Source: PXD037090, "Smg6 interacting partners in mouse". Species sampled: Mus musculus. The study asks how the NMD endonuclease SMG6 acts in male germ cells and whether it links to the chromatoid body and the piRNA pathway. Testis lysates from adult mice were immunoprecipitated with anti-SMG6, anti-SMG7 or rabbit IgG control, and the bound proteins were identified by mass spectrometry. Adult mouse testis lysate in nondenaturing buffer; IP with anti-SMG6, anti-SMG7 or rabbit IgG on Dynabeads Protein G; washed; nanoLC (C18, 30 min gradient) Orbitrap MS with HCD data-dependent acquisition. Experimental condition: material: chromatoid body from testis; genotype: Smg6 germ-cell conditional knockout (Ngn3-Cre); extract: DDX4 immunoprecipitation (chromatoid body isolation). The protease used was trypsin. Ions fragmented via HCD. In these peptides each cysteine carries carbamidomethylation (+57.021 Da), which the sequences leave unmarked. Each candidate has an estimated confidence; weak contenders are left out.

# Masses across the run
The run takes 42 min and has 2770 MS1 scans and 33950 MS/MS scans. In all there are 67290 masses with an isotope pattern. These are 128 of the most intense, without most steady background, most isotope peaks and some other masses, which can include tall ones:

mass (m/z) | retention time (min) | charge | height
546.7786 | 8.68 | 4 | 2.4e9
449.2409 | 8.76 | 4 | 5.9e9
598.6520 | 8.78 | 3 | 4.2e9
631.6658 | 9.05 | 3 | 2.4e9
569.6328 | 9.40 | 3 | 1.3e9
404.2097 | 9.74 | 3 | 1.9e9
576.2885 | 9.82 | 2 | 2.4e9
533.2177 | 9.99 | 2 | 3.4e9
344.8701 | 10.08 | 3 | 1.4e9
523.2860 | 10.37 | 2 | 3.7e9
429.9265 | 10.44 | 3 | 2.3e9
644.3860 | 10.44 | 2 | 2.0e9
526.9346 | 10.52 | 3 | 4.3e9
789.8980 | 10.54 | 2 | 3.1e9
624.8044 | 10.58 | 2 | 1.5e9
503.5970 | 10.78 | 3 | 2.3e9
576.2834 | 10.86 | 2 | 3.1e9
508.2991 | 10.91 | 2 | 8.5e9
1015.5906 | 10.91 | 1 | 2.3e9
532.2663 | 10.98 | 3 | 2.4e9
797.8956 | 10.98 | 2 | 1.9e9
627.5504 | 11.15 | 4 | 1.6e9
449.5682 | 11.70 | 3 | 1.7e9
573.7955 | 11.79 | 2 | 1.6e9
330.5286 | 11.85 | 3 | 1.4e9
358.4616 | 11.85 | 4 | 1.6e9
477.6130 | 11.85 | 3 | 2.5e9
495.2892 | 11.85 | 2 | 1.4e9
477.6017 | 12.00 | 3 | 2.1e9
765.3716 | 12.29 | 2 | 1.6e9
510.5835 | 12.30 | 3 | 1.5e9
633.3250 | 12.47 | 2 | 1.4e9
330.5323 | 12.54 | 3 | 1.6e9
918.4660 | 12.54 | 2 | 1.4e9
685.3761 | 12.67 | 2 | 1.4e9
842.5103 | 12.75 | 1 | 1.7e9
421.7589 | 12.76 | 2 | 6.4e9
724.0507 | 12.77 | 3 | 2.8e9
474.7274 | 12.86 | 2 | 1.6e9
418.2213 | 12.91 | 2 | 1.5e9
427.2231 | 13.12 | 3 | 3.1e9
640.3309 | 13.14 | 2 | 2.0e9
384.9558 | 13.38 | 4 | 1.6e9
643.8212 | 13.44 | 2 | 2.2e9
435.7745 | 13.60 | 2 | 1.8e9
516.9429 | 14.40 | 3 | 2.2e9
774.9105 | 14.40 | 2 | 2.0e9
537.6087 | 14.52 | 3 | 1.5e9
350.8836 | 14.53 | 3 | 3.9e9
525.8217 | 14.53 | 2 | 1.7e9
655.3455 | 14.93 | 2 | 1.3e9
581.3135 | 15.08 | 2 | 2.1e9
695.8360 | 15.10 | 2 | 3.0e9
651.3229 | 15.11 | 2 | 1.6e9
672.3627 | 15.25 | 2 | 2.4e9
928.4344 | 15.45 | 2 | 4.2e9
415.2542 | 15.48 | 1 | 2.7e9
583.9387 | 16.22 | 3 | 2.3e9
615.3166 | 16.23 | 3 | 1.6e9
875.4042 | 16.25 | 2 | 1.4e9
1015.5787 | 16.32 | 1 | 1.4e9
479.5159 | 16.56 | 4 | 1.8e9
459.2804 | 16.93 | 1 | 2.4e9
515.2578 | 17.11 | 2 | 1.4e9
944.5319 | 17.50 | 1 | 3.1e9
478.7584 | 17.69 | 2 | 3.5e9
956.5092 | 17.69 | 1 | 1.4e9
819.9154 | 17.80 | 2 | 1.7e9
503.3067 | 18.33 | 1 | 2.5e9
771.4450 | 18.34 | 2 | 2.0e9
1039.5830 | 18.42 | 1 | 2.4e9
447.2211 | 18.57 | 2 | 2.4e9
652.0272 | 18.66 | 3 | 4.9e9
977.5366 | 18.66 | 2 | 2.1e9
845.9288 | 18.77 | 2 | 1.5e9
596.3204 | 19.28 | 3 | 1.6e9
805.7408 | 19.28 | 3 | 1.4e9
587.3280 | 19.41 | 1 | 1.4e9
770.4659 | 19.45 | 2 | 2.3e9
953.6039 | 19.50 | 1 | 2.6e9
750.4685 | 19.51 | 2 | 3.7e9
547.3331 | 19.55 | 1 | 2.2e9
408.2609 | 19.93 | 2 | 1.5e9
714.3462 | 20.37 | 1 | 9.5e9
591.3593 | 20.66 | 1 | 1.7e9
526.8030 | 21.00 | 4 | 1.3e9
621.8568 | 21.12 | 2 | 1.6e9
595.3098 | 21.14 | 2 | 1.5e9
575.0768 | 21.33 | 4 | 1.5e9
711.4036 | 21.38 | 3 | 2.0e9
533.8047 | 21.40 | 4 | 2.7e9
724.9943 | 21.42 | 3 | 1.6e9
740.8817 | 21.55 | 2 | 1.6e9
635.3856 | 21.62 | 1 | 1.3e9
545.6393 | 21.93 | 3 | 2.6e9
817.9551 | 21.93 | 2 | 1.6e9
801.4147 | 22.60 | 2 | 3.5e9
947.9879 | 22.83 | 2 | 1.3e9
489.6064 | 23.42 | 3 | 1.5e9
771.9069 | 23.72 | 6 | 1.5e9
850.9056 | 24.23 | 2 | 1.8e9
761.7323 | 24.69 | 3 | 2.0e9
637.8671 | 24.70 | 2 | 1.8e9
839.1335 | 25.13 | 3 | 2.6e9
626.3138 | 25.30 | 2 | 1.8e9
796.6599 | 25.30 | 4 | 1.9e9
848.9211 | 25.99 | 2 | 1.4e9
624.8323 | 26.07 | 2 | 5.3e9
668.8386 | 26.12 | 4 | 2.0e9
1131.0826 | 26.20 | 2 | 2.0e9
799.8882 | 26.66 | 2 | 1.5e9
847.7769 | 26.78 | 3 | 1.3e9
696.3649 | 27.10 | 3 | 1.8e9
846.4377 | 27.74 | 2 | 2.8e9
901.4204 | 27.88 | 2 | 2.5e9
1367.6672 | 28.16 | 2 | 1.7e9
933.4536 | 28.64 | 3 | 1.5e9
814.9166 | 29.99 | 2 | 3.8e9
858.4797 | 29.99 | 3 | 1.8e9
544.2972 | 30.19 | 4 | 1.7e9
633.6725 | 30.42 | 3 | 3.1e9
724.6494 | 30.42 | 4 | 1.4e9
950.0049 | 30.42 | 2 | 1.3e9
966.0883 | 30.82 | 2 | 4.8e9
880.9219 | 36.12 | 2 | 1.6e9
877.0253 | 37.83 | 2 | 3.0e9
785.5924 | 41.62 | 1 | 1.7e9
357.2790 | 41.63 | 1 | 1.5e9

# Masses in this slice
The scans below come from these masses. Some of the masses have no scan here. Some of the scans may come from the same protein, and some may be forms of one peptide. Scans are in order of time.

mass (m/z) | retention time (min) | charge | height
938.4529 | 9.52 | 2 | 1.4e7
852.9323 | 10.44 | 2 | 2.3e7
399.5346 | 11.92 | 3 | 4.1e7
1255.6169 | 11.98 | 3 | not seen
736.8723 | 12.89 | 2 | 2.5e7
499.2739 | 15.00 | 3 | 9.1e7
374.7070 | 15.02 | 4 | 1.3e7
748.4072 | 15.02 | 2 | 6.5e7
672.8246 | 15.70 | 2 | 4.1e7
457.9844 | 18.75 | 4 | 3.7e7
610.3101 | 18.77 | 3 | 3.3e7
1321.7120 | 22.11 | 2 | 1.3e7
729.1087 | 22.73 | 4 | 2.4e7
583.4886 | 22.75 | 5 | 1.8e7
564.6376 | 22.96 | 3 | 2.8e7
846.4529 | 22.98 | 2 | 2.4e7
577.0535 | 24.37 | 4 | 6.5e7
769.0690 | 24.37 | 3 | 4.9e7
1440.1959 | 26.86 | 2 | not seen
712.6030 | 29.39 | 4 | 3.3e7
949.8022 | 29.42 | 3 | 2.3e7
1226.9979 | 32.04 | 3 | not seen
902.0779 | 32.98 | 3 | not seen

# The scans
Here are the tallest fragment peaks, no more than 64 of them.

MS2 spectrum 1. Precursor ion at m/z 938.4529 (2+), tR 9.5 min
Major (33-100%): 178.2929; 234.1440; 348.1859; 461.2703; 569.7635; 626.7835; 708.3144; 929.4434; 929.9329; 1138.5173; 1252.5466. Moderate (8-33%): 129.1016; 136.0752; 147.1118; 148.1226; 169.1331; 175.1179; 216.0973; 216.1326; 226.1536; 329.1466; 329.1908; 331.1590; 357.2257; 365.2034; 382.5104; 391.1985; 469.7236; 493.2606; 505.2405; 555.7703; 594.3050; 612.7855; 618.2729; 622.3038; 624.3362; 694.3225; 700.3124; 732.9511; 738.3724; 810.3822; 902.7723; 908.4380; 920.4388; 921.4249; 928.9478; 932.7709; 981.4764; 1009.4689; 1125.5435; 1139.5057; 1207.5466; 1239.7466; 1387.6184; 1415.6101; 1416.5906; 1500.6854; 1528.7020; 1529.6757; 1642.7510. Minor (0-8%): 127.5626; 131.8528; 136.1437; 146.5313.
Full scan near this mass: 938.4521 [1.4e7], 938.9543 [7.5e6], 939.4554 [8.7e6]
Peak assignments: y1-H2O at 129.1016; imm. Y at 136.0752; y1 at 147.1118; y2-H2O at 216.1326; y2 at 234.1440; internal-QAE at 329.1466; y3-NH3 at 331.1590; y3 at 348.1859; b3 at 365.2034; internal-NYL at 391.1985; y4 at 461.2703; b8++ at 469.7236; b4 at 493.2606; b9++ at 505.2405; b10++ at 569.7635; a5 at 594.3050; b11-NH3++ at 618.2729; b5 at 622.3038; y5 at 624.3362; b11++ at 626.7835; b12++ at 708.3144; y6 at 738.3724; b7 at 810.3822; b8-H2O at 920.4388; parent-H2O++ at 929.4434; parent-NH3++ at 929.9329; a9 at 981.4764; b9 at 1009.4689; b10 at 1138.5173; b11 at 1252.5466; a12 at 1387.6184; b12 at 1415.6101; b13 at 1528.7020; b14 at 1642.7510
Peptide call: RAHQESTQAENYLNSK, high

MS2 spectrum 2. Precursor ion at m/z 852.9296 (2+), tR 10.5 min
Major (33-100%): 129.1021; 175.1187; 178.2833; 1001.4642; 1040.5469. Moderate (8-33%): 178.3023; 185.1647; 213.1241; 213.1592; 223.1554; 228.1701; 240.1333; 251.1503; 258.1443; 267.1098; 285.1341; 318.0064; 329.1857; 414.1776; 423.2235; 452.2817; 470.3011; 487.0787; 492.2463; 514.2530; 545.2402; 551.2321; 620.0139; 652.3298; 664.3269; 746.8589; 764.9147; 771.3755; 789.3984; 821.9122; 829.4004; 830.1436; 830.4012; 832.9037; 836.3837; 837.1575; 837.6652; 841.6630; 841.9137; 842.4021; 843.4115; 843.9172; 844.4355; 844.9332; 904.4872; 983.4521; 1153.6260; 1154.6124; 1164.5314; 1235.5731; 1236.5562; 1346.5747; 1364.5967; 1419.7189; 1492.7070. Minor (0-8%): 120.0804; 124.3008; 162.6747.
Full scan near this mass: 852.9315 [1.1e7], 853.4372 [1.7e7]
Peak assignments: imm. F at 120.0804; y1-H2O at 129.1021; a2 at 185.1647; b2 at 213.1592; y2-H2O at 258.1443; y3 at 423.2235; b4-H2O at 452.2817; b4 at 470.3011; internal-KEAY at 492.2463; y5 at 652.3298; y12++ at 746.8589; y6-H2O at 771.3755; y6 at 789.3984; parent-H2O++ at 843.9172; parent-NH3++ at 844.4355; parent-NH3++ iso1 at 844.9332; y8-H2O at 983.4521; y8 at 1001.4642; y9 at 1164.5314; y10 at 1235.5731; y11 at 1364.5967; y12 at 1492.7070
Peptide call: IVKEAYPDHTQFEK, fairly high

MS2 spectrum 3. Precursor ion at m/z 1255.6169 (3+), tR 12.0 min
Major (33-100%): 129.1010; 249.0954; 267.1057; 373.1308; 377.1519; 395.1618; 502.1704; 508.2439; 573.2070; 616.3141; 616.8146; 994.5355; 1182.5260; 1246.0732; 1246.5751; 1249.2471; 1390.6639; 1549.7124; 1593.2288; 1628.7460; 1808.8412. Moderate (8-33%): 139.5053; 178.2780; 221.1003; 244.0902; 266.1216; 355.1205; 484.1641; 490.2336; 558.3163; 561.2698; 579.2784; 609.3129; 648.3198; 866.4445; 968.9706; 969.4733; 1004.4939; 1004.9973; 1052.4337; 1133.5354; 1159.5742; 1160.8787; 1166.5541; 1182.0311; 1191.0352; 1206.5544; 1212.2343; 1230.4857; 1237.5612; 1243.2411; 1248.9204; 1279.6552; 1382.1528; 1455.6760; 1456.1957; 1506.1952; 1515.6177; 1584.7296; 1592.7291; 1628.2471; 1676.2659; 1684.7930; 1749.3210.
Peak assignments: y1-H2O at 129.1010; b2-H2O at 249.0954; b2 at 267.1057; b3-H2O at 377.1519; b3 at 395.1618; b4-H2O at 490.2336; b4 at 508.2439; b5-H2O at 561.2698; b5 at 579.2784; parent-H2O+++ at 1248.9204; parent-NH3+++ at 1249.2471; y27-NH3++ at 1382.1528; y27++ at 1390.6639; b35++ at 1808.8412
Peptide call: EHQLASSTEPASSSRPPSQPPVPRPEHCEGAAAGLK as its M+2 isotope, low

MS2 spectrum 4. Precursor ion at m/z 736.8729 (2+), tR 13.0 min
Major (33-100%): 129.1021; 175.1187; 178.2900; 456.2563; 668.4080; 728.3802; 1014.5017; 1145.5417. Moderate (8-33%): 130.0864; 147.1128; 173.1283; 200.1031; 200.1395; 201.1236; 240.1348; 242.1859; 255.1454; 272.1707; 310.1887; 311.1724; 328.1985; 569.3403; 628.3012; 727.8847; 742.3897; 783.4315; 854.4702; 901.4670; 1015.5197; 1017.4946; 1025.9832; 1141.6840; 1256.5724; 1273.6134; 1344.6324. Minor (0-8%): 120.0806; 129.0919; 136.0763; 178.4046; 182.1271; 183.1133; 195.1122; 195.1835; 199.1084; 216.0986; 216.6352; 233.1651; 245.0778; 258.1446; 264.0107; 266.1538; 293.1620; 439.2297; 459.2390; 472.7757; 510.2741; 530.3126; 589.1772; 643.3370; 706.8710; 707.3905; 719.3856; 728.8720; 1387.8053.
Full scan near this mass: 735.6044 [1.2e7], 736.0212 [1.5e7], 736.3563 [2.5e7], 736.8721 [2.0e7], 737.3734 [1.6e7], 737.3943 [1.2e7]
Peak assignments: y1 at 175.1187; b2-H2O at 182.1271; b2-NH3 at 183.1133; internal-AQ at 200.1031; b2 at 200.1395; y2-NH3 at 255.1454; y2 at 272.1707; b3-H2O at 310.1887; b3-NH3 at 311.1724; b3 at 328.1985; y4-NH3 at 439.2297; y4 at 456.2563; b4 at 459.2390; y5 at 569.3403; y11-H2O++ at 628.3012; y6 at 668.4080; y7 at 783.4315; y8 at 854.4702; y9 at 1014.5017; b9 at 1017.4946; y10 at 1145.5417; y11-NH3 at 1256.5724; y11 at 1273.6134; y12 at 1344.6324
Peptide call: KAQMCADVLPSPR, high

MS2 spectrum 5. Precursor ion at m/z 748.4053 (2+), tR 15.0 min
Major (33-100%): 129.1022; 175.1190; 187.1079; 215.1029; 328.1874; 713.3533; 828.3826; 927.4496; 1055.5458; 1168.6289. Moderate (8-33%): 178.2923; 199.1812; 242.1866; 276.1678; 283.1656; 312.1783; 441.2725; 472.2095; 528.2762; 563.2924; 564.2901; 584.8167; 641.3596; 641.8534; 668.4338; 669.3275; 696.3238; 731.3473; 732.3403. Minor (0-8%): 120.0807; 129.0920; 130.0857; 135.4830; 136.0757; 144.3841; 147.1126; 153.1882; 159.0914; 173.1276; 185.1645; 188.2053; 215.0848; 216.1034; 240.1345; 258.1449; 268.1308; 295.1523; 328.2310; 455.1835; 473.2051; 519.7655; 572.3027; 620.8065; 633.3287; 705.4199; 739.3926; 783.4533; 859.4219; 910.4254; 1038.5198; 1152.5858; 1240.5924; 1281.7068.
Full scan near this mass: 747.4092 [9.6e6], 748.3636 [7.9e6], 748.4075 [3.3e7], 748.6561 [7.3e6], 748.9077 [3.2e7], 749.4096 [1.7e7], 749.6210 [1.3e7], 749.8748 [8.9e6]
Peak assignments: y1 at 175.1190; a2 at 187.1079; b2 at 215.1029; internal-IK at 242.1866; y2-NH3 at 295.1523; y2 at 312.1783; b3 at 328.1874; b4 at 441.2725; y3-NH3 at 455.1835; y3 at 472.2095; y8-NH3++ at 519.7655; y8++ at 528.2762; y9++ at 584.8167; y10++ at 641.3596; b6 at 668.4338; y5-NH3 at 696.3238; y5 at 713.3533; y6 at 828.3826; y7-NH3 at 910.4254; y7 at 927.4496; y8-NH3 at 1038.5198; y8 at 1055.5458; y9 at 1168.6289; y10 at 1281.7068
Peptide call: DVIIKVDQICHR, high

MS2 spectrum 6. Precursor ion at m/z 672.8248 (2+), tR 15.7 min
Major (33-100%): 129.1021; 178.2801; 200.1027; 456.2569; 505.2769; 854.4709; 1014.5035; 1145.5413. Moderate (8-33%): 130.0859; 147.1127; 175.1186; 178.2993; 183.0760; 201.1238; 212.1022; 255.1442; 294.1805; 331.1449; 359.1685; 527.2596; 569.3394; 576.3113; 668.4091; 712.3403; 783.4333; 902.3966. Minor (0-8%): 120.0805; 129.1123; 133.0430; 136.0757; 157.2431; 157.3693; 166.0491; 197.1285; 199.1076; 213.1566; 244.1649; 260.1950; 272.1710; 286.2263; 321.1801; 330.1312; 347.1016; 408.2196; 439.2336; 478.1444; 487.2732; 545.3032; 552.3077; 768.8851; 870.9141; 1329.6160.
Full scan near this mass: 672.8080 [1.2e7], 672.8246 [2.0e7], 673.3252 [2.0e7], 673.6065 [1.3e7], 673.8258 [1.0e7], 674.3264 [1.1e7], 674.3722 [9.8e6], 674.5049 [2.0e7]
Relative to scan 4, the neutral mass is about 128.10 Da lighter. Shared peaks include that scan's y2, y4, y5, y6, y7, y8, y9 and y10. Moved by the same mass: that scan's b3 to 200.1027 (b2 here), b4 to 331.1449 (b3 here).
Peak assignments: imm. R at 129.1123; imm. C(cam) at 133.0430; y1 at 175.1186; b2-NH3 at 183.0760; b2 at 200.1027; y2-NH3 at 255.1442; y2 at 272.1710; b3 at 331.1449; internal-CAD at 347.1016; y4-NH3 at 439.2336; y4 at 456.2569; internal-MCAD at 478.1444; y5-NH3 at 552.3077; y5 at 569.3394; y6 at 668.4091; y7 at 783.4333; y8 at 854.4709; y9 at 1014.5035; y10 at 1145.5413
Peptide call: AQMCADVLPSPR, high

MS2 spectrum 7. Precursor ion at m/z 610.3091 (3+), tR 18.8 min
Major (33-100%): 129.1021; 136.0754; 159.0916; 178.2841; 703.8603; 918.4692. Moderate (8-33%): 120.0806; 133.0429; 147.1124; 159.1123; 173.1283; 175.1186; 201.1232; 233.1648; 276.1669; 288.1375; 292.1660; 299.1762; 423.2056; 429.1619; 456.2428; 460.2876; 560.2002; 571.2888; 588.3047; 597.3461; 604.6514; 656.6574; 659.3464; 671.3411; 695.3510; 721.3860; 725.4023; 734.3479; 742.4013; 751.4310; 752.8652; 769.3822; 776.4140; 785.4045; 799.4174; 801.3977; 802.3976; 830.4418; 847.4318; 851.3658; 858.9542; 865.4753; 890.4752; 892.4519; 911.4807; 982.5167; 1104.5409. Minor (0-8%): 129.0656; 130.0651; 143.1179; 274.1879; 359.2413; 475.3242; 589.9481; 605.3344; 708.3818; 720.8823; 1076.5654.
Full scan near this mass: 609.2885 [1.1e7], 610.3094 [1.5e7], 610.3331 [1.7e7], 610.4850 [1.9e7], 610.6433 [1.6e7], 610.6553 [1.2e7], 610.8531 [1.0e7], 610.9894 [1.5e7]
Peak assignments: imm. F at 120.0806; y1-H2O at 129.1021; imm. Y at 136.0754; y1 at 147.1124; b2 at 292.1660; b3 at 423.2056; internal-PTDD at 429.1619; y4 at 475.3242; y12-NH3++ at 695.3510; y12++ at 703.8603; y6 at 751.4310; y13++ at 769.3822; b7 at 851.3658; y7 at 865.4753; y9-NH3 at 1076.5654
Peptide call: YKMPTDDINFESLKK, high
Probable second peptide in the scan: ARVDEYLAWQHTALR, 3+, precursor 610.32. Ions: y1 at 175.1186; y3 at 359.2413; y4 at 460.2876; y5 at 597.3461; y6 at 725.4023; b6 at 734.3479; b7 at 847.4318; y7 at 911.4807; b8 at 918.4692; y8 at 982.5167; b9 at 1104.5409

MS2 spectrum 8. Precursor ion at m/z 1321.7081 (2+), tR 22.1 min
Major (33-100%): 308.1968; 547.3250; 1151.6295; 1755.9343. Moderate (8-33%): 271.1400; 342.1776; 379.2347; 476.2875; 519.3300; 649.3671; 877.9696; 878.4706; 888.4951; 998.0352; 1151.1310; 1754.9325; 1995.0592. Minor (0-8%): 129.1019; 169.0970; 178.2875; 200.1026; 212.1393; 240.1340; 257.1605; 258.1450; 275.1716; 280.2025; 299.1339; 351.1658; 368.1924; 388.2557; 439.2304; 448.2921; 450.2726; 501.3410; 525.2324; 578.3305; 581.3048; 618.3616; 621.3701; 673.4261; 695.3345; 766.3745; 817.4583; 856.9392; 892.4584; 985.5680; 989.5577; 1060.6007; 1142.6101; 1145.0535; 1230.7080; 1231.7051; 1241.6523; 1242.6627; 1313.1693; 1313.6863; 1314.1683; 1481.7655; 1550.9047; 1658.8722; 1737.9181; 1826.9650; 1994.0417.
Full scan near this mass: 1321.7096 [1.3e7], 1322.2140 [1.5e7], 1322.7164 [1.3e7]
Peak assignments: y1-H2O at 129.1019; internal-PAA at 240.1340; y2-H2O at 257.1605; y2-NH3 at 258.1450; b3 at 271.1400; y2 at 275.1716; internal-PPL at 308.1968; b4 at 342.1776; internal-AQAP at 368.1924; internal-APPL at 379.2347; y3 at 388.2557; b5 at 439.2304; internal-PLPAA at 450.2726; internal-PPLPA at 476.2875; y4 at 501.3410; internal-PPNTD at 525.2324; internal-PPLPAA at 547.3250; a7 at 621.3701; b7 at 649.3671; y6 at 673.4261; b9 at 817.4583; y17++ at 877.9696; b10 at 888.4951; y9 at 989.5577; y10 at 1060.6007; y23-NH3++ at 1142.6101; y23++ at 1151.1310; y12 at 1230.7080; y12 iso1 at 1231.7051; y17-NH3 at 1737.9181; y17 at 1754.9325; y20 at 1994.0417
Peptide call: AAQAPPLPAAPPNTDAVASTQTALLQK, high

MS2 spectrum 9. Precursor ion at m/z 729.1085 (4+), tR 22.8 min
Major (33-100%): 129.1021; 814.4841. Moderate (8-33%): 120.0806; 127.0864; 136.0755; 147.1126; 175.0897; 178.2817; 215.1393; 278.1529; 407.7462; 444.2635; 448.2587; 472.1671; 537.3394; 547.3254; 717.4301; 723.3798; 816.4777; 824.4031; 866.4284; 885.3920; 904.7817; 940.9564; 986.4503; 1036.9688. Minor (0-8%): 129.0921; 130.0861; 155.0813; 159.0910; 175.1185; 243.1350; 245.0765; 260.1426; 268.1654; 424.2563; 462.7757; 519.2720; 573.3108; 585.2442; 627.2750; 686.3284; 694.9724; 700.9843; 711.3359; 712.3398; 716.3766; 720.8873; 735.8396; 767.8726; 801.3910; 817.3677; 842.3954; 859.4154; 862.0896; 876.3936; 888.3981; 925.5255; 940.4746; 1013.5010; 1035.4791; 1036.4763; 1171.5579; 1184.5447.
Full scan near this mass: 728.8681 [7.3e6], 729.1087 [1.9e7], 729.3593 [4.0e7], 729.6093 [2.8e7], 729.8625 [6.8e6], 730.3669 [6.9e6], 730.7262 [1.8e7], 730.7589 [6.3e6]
Peak assignments: imm. F at 120.0806; internal-PG-CO at 127.0864; y1-H2O at 129.1021; y1-NH3 at 130.0861; imm. Y at 136.0755; y1 at 147.1126; internal-PG at 155.0813; a2 at 175.0897; internal-LE-CO at 215.1393; internal-LE at 243.1350; internal-ED at 245.0765; y2-H2O at 260.1426; internal-PGI at 268.1654; y2 at 278.1529; y8++ at 407.7462; internal-PGIVG at 424.2563; b4 at 444.2635; y4 at 448.2587; internal-PGIVGL at 537.3394; y5 at 547.3254; b5 at 573.3108; y13++ at 716.3766; y7 at 717.4301; y8 at 814.4841; b7 at 817.3677; y15++ at 866.4284; y9-NH3 at 925.5255; b16++ at 986.4503; y17++ at 1013.5010; b9 at 1035.4791; b9 iso1 at 1036.4763
Peptide call: AMKLEDEAFFYHSNCKQPGIVGLMK, high

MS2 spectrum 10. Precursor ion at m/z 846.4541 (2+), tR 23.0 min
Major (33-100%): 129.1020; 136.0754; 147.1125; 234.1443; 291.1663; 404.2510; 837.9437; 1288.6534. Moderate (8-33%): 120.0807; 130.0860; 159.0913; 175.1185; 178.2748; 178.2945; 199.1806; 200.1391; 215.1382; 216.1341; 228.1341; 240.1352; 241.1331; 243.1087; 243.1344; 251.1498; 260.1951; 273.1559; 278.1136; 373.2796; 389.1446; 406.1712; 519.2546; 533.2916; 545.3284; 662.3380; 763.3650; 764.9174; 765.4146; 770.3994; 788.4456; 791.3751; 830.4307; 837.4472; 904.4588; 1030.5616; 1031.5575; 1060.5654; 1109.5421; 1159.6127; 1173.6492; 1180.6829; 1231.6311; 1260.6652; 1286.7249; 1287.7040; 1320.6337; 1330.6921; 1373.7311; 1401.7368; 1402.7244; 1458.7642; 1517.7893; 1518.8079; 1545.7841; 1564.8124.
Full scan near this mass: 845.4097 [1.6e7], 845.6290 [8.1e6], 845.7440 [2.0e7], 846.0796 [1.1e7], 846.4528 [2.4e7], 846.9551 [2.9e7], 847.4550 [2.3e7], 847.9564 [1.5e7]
Peak assignments: y1-H2O at 129.1020; y1-NH3 at 130.0860; imm. Y at 136.0754; y1 at 147.1125; internal-IE-CO at 215.1382; y2-H2O at 216.1341; y2 at 234.1443; internal-NQ at 243.1087; internal-IE at 243.1344; y3-H2O at 273.1559; b2 at 278.1136; y3 at 291.1663; b3-NH3 at 389.1446; y4 at 404.2510; b3 at 406.1712; b4 at 519.2546; y5 at 533.2916; y6 at 662.3380; y13++ at 764.9174; y13++ iso1 at 765.4146; b6 at 788.4456; y7 at 791.3751; parent-H2O++ at 837.4472; parent-NH3++ at 837.9437; y8 at 904.4588; b8 at 1030.5616; y9 at 1060.5654; b9 at 1159.6127; y10 at 1173.6492; a10 at 1260.6652; y11 at 1286.7249; b10 at 1288.6534; b11 at 1401.7368; b12 at 1458.7642; a13 at 1517.7893; b13 at 1545.7841
Peptide call: YNQILRIEEELGSK, high

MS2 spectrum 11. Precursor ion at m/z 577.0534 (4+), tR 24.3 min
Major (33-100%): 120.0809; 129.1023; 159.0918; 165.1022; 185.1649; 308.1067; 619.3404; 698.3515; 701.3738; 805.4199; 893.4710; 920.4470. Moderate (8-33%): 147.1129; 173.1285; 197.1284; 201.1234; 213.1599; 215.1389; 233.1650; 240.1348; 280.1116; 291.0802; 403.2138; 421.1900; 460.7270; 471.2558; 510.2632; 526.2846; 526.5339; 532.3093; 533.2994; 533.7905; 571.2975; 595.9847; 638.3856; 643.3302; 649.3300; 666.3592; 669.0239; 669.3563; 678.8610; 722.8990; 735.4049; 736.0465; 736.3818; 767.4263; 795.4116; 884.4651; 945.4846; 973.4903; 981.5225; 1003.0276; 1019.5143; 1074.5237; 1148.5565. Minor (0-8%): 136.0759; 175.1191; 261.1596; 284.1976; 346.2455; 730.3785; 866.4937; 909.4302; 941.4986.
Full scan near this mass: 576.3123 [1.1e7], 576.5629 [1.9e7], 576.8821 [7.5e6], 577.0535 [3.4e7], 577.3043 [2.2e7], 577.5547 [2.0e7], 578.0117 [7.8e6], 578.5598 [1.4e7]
Peak assignments: imm. F at 120.0809; y1-H2O at 129.1023; y1 at 147.1129; imm. W at 159.0918; a2 at 185.1649; internal-PV at 197.1284; y2-NH3 at 201.1234; b2 at 213.1599; internal-LF-CO at 233.1650; internal-LF at 261.1596; internal-FC-CO at 280.1116; internal-FC at 308.1067; y3 at 346.2455; y7++ at 403.2138; internal-LFC at 421.1900; y8++ at 460.7270; y9++ at 510.2632; y5 at 532.3093; y16+++ at 595.9847; y6 at 619.3404; internal-PVKEAL at 638.3856; y17+++ at 649.3300; y18+++ at 698.3515; y19+++ at 736.0465; y19+++ iso1 at 736.3818; y14++ at 795.4116; y7 at 805.4199; y16-H2O++ at 884.4651; y16++ at 893.4710; y8 at 920.4470; y17++ at 973.4903; y9 at 1019.5143; y10 at 1148.5565
Peptide call: VLFCPVKEALEVDWSGEKAK, high

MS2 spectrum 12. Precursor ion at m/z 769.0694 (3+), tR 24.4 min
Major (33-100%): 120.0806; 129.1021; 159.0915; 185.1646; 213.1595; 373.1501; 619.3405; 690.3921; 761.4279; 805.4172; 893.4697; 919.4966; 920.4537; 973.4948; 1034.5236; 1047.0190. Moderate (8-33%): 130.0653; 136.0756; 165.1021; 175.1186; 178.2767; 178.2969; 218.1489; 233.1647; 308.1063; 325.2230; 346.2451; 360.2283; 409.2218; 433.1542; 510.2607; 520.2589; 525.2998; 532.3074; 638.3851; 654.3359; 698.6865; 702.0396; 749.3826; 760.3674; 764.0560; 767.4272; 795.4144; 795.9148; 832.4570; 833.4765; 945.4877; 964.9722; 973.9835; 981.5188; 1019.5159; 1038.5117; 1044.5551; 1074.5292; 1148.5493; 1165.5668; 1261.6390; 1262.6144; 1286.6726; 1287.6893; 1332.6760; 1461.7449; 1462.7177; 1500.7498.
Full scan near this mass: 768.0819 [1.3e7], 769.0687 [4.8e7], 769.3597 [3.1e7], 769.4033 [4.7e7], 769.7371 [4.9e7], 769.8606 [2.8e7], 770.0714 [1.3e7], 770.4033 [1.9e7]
The same neutral mass as scan 11, at another charge and at about the same time. Shared peaks include scan 11's y7, y8, y9, y9++, y10, y14++, y16++ and y17++.
Peak assignments: imm. F at 120.0806; y1-H2O at 129.1021; imm. W at 159.0915; a2 at 185.1646; b2 at 213.1595; y2 at 218.1489; internal-FC at 308.1063; internal-PVK at 325.2230; y3 at 346.2451; b3 at 360.2283; y9++ at 510.2607; b4 at 520.2589; internal-PVKEA at 525.2998; y5 at 532.3074; y6 at 619.3405; internal-PVKEAL at 638.3851; y14++ at 795.4144; y14++ iso1 at 795.9148; y7 at 805.4172; y16++ at 893.4697; y8 at 920.4537; y17-NH3++ at 964.9722; y17++ at 973.4948; y9 at 1019.5159; y18-NH3++ at 1038.5117; b9 at 1044.5551; y18++ at 1047.0190; y10 at 1148.5493; y11 at 1261.6390; b11 at 1286.6726; y12 at 1332.6760
Peptide call: VLFCPVKEALEVDWSGEKAK, high

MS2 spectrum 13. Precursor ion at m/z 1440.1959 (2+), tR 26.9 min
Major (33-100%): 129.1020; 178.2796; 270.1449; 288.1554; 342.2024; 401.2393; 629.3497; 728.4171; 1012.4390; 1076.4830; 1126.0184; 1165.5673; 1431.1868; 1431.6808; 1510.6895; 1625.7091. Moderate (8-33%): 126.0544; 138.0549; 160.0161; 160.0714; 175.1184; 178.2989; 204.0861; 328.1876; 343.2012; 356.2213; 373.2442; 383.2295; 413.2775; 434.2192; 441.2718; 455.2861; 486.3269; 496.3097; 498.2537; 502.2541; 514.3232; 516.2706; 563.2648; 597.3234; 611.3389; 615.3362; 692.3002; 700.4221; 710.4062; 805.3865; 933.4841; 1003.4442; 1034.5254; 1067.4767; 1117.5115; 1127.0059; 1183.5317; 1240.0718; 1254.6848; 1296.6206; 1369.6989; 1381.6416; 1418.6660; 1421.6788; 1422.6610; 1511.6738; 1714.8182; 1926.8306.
Peak assignments: y1 at 175.1184; b3-H2O at 270.1449; b3 at 288.1554; internal-LDV at 328.1876; internal-LLD at 342.2024; a4 at 373.2442; b4-H2O at 383.2295; b4 at 401.2393; y3 at 434.2192; internal-LLDV at 441.2718; internal-ILLD at 455.2861; a5 at 486.3269; b5-H2O at 496.3097; b5 at 514.3232; y4 at 563.2648; b6-H2O at 611.3389; b6 at 629.3497; y5 at 692.3002; a7 at 700.4221; b7-H2O at 710.4062; b7 at 728.4171; y6 at 805.3865; y7 at 933.4841; y16-H2O++ at 1003.4442; y16++ at 1012.4390; y8 at 1034.5254; y17-H2O++ at 1067.4767; y17++ at 1076.4830; y18-NH3++ at 1117.5115; y18++ at 1126.0184; y9 at 1165.5673; y19++ at 1183.5317; y20++ at 1240.0718; b11 at 1254.6848; y21++ at 1296.6206; b12 at 1369.6989; y11 at 1381.6416; parent-H2O++ at 1431.1868; parent-NH3++ at 1431.6808; y12 at 1510.6895; y13 at 1625.7091; b15 at 1714.8182; y15 at 1926.8306
Peptide call: SSILLDVKPWDDETDMTKLEECVR, high

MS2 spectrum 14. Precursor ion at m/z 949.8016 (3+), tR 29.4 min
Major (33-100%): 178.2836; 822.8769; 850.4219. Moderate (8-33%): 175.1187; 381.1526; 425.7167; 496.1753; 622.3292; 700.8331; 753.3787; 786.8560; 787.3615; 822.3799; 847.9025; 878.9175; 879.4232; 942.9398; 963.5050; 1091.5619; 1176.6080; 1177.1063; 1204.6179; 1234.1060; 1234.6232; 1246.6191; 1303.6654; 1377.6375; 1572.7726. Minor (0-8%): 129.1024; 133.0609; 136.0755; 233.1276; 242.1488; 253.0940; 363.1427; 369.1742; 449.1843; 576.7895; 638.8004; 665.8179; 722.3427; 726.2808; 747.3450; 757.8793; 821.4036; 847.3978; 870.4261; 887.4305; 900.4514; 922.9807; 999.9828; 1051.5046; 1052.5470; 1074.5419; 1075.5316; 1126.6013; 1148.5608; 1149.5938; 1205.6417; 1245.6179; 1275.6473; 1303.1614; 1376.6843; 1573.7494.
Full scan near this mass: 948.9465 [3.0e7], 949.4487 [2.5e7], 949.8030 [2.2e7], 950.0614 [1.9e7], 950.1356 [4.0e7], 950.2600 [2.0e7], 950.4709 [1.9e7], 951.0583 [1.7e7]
Peak assignments: imm. Y at 136.0755; y1 at 175.1187; internal-LQ at 242.1488; internal-HD at 253.0940; b3-H2O at 363.1427; internal-PAEA at 369.1742; b3 at 381.1526; y7++ at 425.7167; internal-PMGY at 449.1843; b4 at 496.1753; y5 at 622.3292; b12++ at 722.3427; b6-H2O at 726.2808; y6 at 753.3787; b13++ at 786.8560; b13++ iso1 at 787.3615; b14++ at 822.3799; b14++ iso1 at 822.8769; y7 at 850.4219; b15++ at 878.9175; b15++ iso1 at 879.4232; b16++ at 942.9398; y8 at 963.5050; y18++ at 1052.5470; y9-NH3 at 1074.5419; y9 at 1091.5619; y20++ at 1176.6080; y20++ iso1 at 1177.1063; y21++ at 1234.1060
Peptide call: DQHDTFFLRDPAEALQLPMGYVQR, high

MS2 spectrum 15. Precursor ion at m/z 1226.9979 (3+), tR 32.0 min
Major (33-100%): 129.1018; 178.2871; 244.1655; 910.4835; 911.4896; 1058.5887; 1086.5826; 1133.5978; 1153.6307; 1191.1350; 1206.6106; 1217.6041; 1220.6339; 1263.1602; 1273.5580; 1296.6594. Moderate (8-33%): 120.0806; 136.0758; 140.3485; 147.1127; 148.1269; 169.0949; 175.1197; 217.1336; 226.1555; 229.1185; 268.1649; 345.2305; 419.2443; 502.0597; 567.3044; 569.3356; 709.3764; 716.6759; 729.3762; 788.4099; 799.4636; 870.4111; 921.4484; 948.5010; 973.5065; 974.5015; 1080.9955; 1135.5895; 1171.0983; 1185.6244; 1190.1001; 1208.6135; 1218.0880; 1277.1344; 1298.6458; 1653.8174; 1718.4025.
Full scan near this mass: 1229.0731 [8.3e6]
Peak assignments: imm. F at 120.0806; y1-H2O at 129.1018; imm. Y at 136.0758; y1 at 147.1127; y2-H2O at 226.1555; y2 at 244.1655; b10++ at 567.3044; b6 at 709.3764; b7-H2O at 788.4099; y7 at 799.4636; b8 at 921.4484; b18-NH3++ at 974.5015; b10 at 1133.5978; y10 at 1153.6307; y22++ at 1191.1350; parent-NH3+++ at 1220.6339; b11 at 1296.6594
Peptide call: TLSHRNPDVLYPSLNIGSFDLAIPEKIDDLVPK as its M+2 isotope, low or TLSHRNPDVLYPSLN[Deamidated]IGSFDLAIPEKIDDLVPK as its M+1 isotope, very low
Deamidation and a 13C precursor both add about 1 Da.

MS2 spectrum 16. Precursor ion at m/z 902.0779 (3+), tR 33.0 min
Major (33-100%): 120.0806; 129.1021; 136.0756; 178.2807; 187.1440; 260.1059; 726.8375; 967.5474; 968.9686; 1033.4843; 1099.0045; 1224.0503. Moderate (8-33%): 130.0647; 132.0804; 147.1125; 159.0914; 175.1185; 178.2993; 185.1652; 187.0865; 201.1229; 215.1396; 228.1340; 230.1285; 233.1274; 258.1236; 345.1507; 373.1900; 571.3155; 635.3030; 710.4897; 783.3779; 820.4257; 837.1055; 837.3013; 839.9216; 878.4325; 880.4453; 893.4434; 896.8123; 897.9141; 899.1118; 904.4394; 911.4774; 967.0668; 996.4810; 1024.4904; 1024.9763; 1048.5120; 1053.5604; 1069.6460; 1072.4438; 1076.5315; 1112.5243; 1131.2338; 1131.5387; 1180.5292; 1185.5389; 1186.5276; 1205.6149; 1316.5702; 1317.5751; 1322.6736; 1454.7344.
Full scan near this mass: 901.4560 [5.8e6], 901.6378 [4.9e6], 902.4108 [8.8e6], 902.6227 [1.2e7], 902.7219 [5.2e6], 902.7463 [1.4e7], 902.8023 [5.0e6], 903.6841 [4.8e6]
Peak assignments: imm. F at 120.0806; imm. Y at 136.0756; imm. W at 159.0914; y1 at 175.1185; internal-NL at 228.1340; a2 at 230.1285; b2 at 258.1236; internal-VC at 260.1059; b3 at 345.1507; y13++ at 726.8375; y14++ at 783.3779; y15++ at 839.9216; y16++ at 904.4394; y17++ at 968.9686; y18-H2O++ at 1024.4904; y18-NH3++ at 1024.9763; y18++ at 1033.4843; y9 at 1076.5315; y19++ at 1099.0045; y20++ at 1180.5292; y21++ at 1224.0503
Peptide call: AWSYMEEEILGFGDSVCDNLGRR, high

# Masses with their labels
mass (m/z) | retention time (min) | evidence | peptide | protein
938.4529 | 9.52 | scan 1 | RAHQESTQAENYLNSK | Ift43
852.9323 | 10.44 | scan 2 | IVKEAYPDHTQFEK | Thyn1
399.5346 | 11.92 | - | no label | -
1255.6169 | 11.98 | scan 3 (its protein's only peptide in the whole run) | EHQLASSTEPASSSRPPSQPPVPRPEHCEGAAAGLK as its M+2 isotope (uncertain) | Znrd2, if the peptide is right (rests on one peptide)
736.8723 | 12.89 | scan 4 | KAQMCADVLPSPR | Top2a
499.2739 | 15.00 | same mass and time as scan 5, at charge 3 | DVIIKVDQICHR | Sae1
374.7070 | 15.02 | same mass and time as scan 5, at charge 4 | DVIIKVDQICHR | Sae1
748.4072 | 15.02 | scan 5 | DVIIKVDQICHR | Sae1
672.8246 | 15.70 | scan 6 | AQMCADVLPSPR | Top2a
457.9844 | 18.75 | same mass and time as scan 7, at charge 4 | YKMPTDDINFESLKK | Pdilt
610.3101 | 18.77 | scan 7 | YKMPTDDINFESLKK | Pdilt
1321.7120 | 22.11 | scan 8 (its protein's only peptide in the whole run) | AAQAPPLPAAPPNTDAVASTQTALLQK | Znrd2 (rests on one peptide)
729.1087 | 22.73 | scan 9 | AMKLEDEAFFYHSNCKQPGIVGLMK | Thyn1
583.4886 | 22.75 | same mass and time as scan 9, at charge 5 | AMKLEDEAFFYHSNCKQPGIVGLMK | Thyn1
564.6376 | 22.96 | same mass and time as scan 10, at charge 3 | YNQILRIEEELGSK | Eno1
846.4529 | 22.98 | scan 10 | YNQILRIEEELGSK | Eno1
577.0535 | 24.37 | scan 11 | VLFCPVKEALEVDWSGEKAK | Sae1
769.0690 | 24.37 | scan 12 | VLFCPVKEALEVDWSGEKAK | Sae1
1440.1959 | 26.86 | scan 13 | SSILLDVKPWDDETDMTKLEECVR | Eef1b
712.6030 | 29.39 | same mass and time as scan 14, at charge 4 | DQHDTFFLRDPAEALQLPMGYVQR | Farsa
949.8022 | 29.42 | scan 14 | DQHDTFFLRDPAEALQLPMGYVQR | Farsa
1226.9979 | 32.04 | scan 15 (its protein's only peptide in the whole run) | TLSHRNPDVLYPSLNIGSFDLAIPEKIDDLVPK as its M+2 isotope (uncertain) | Alg2 (rests on one peptide)
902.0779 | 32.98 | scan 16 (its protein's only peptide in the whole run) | AWSYMEEEILGFGDSVCDNLGRR | Acrbp (rests on one peptide)

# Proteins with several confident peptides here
- Scans 2 and 9: 2 peptides of Thymocyte nuclear protein 1 (Thyn1, Q91YJ3). These scans cover residues 105-143 of its 226 residues.
- Scans 4 and 6: 2 peptides of DNA topoisomerase 2-alpha (Top2a, Q01320). These scans cover residues 1201-1213 of its 1528 residues.
- Scans 5, 11 and 12: 2 peptides of SUMO-activating enzyme subunit 1 (Sae1, Q9R1T2). These scans cover residues 141-152 and 215-234 of its 350 residues.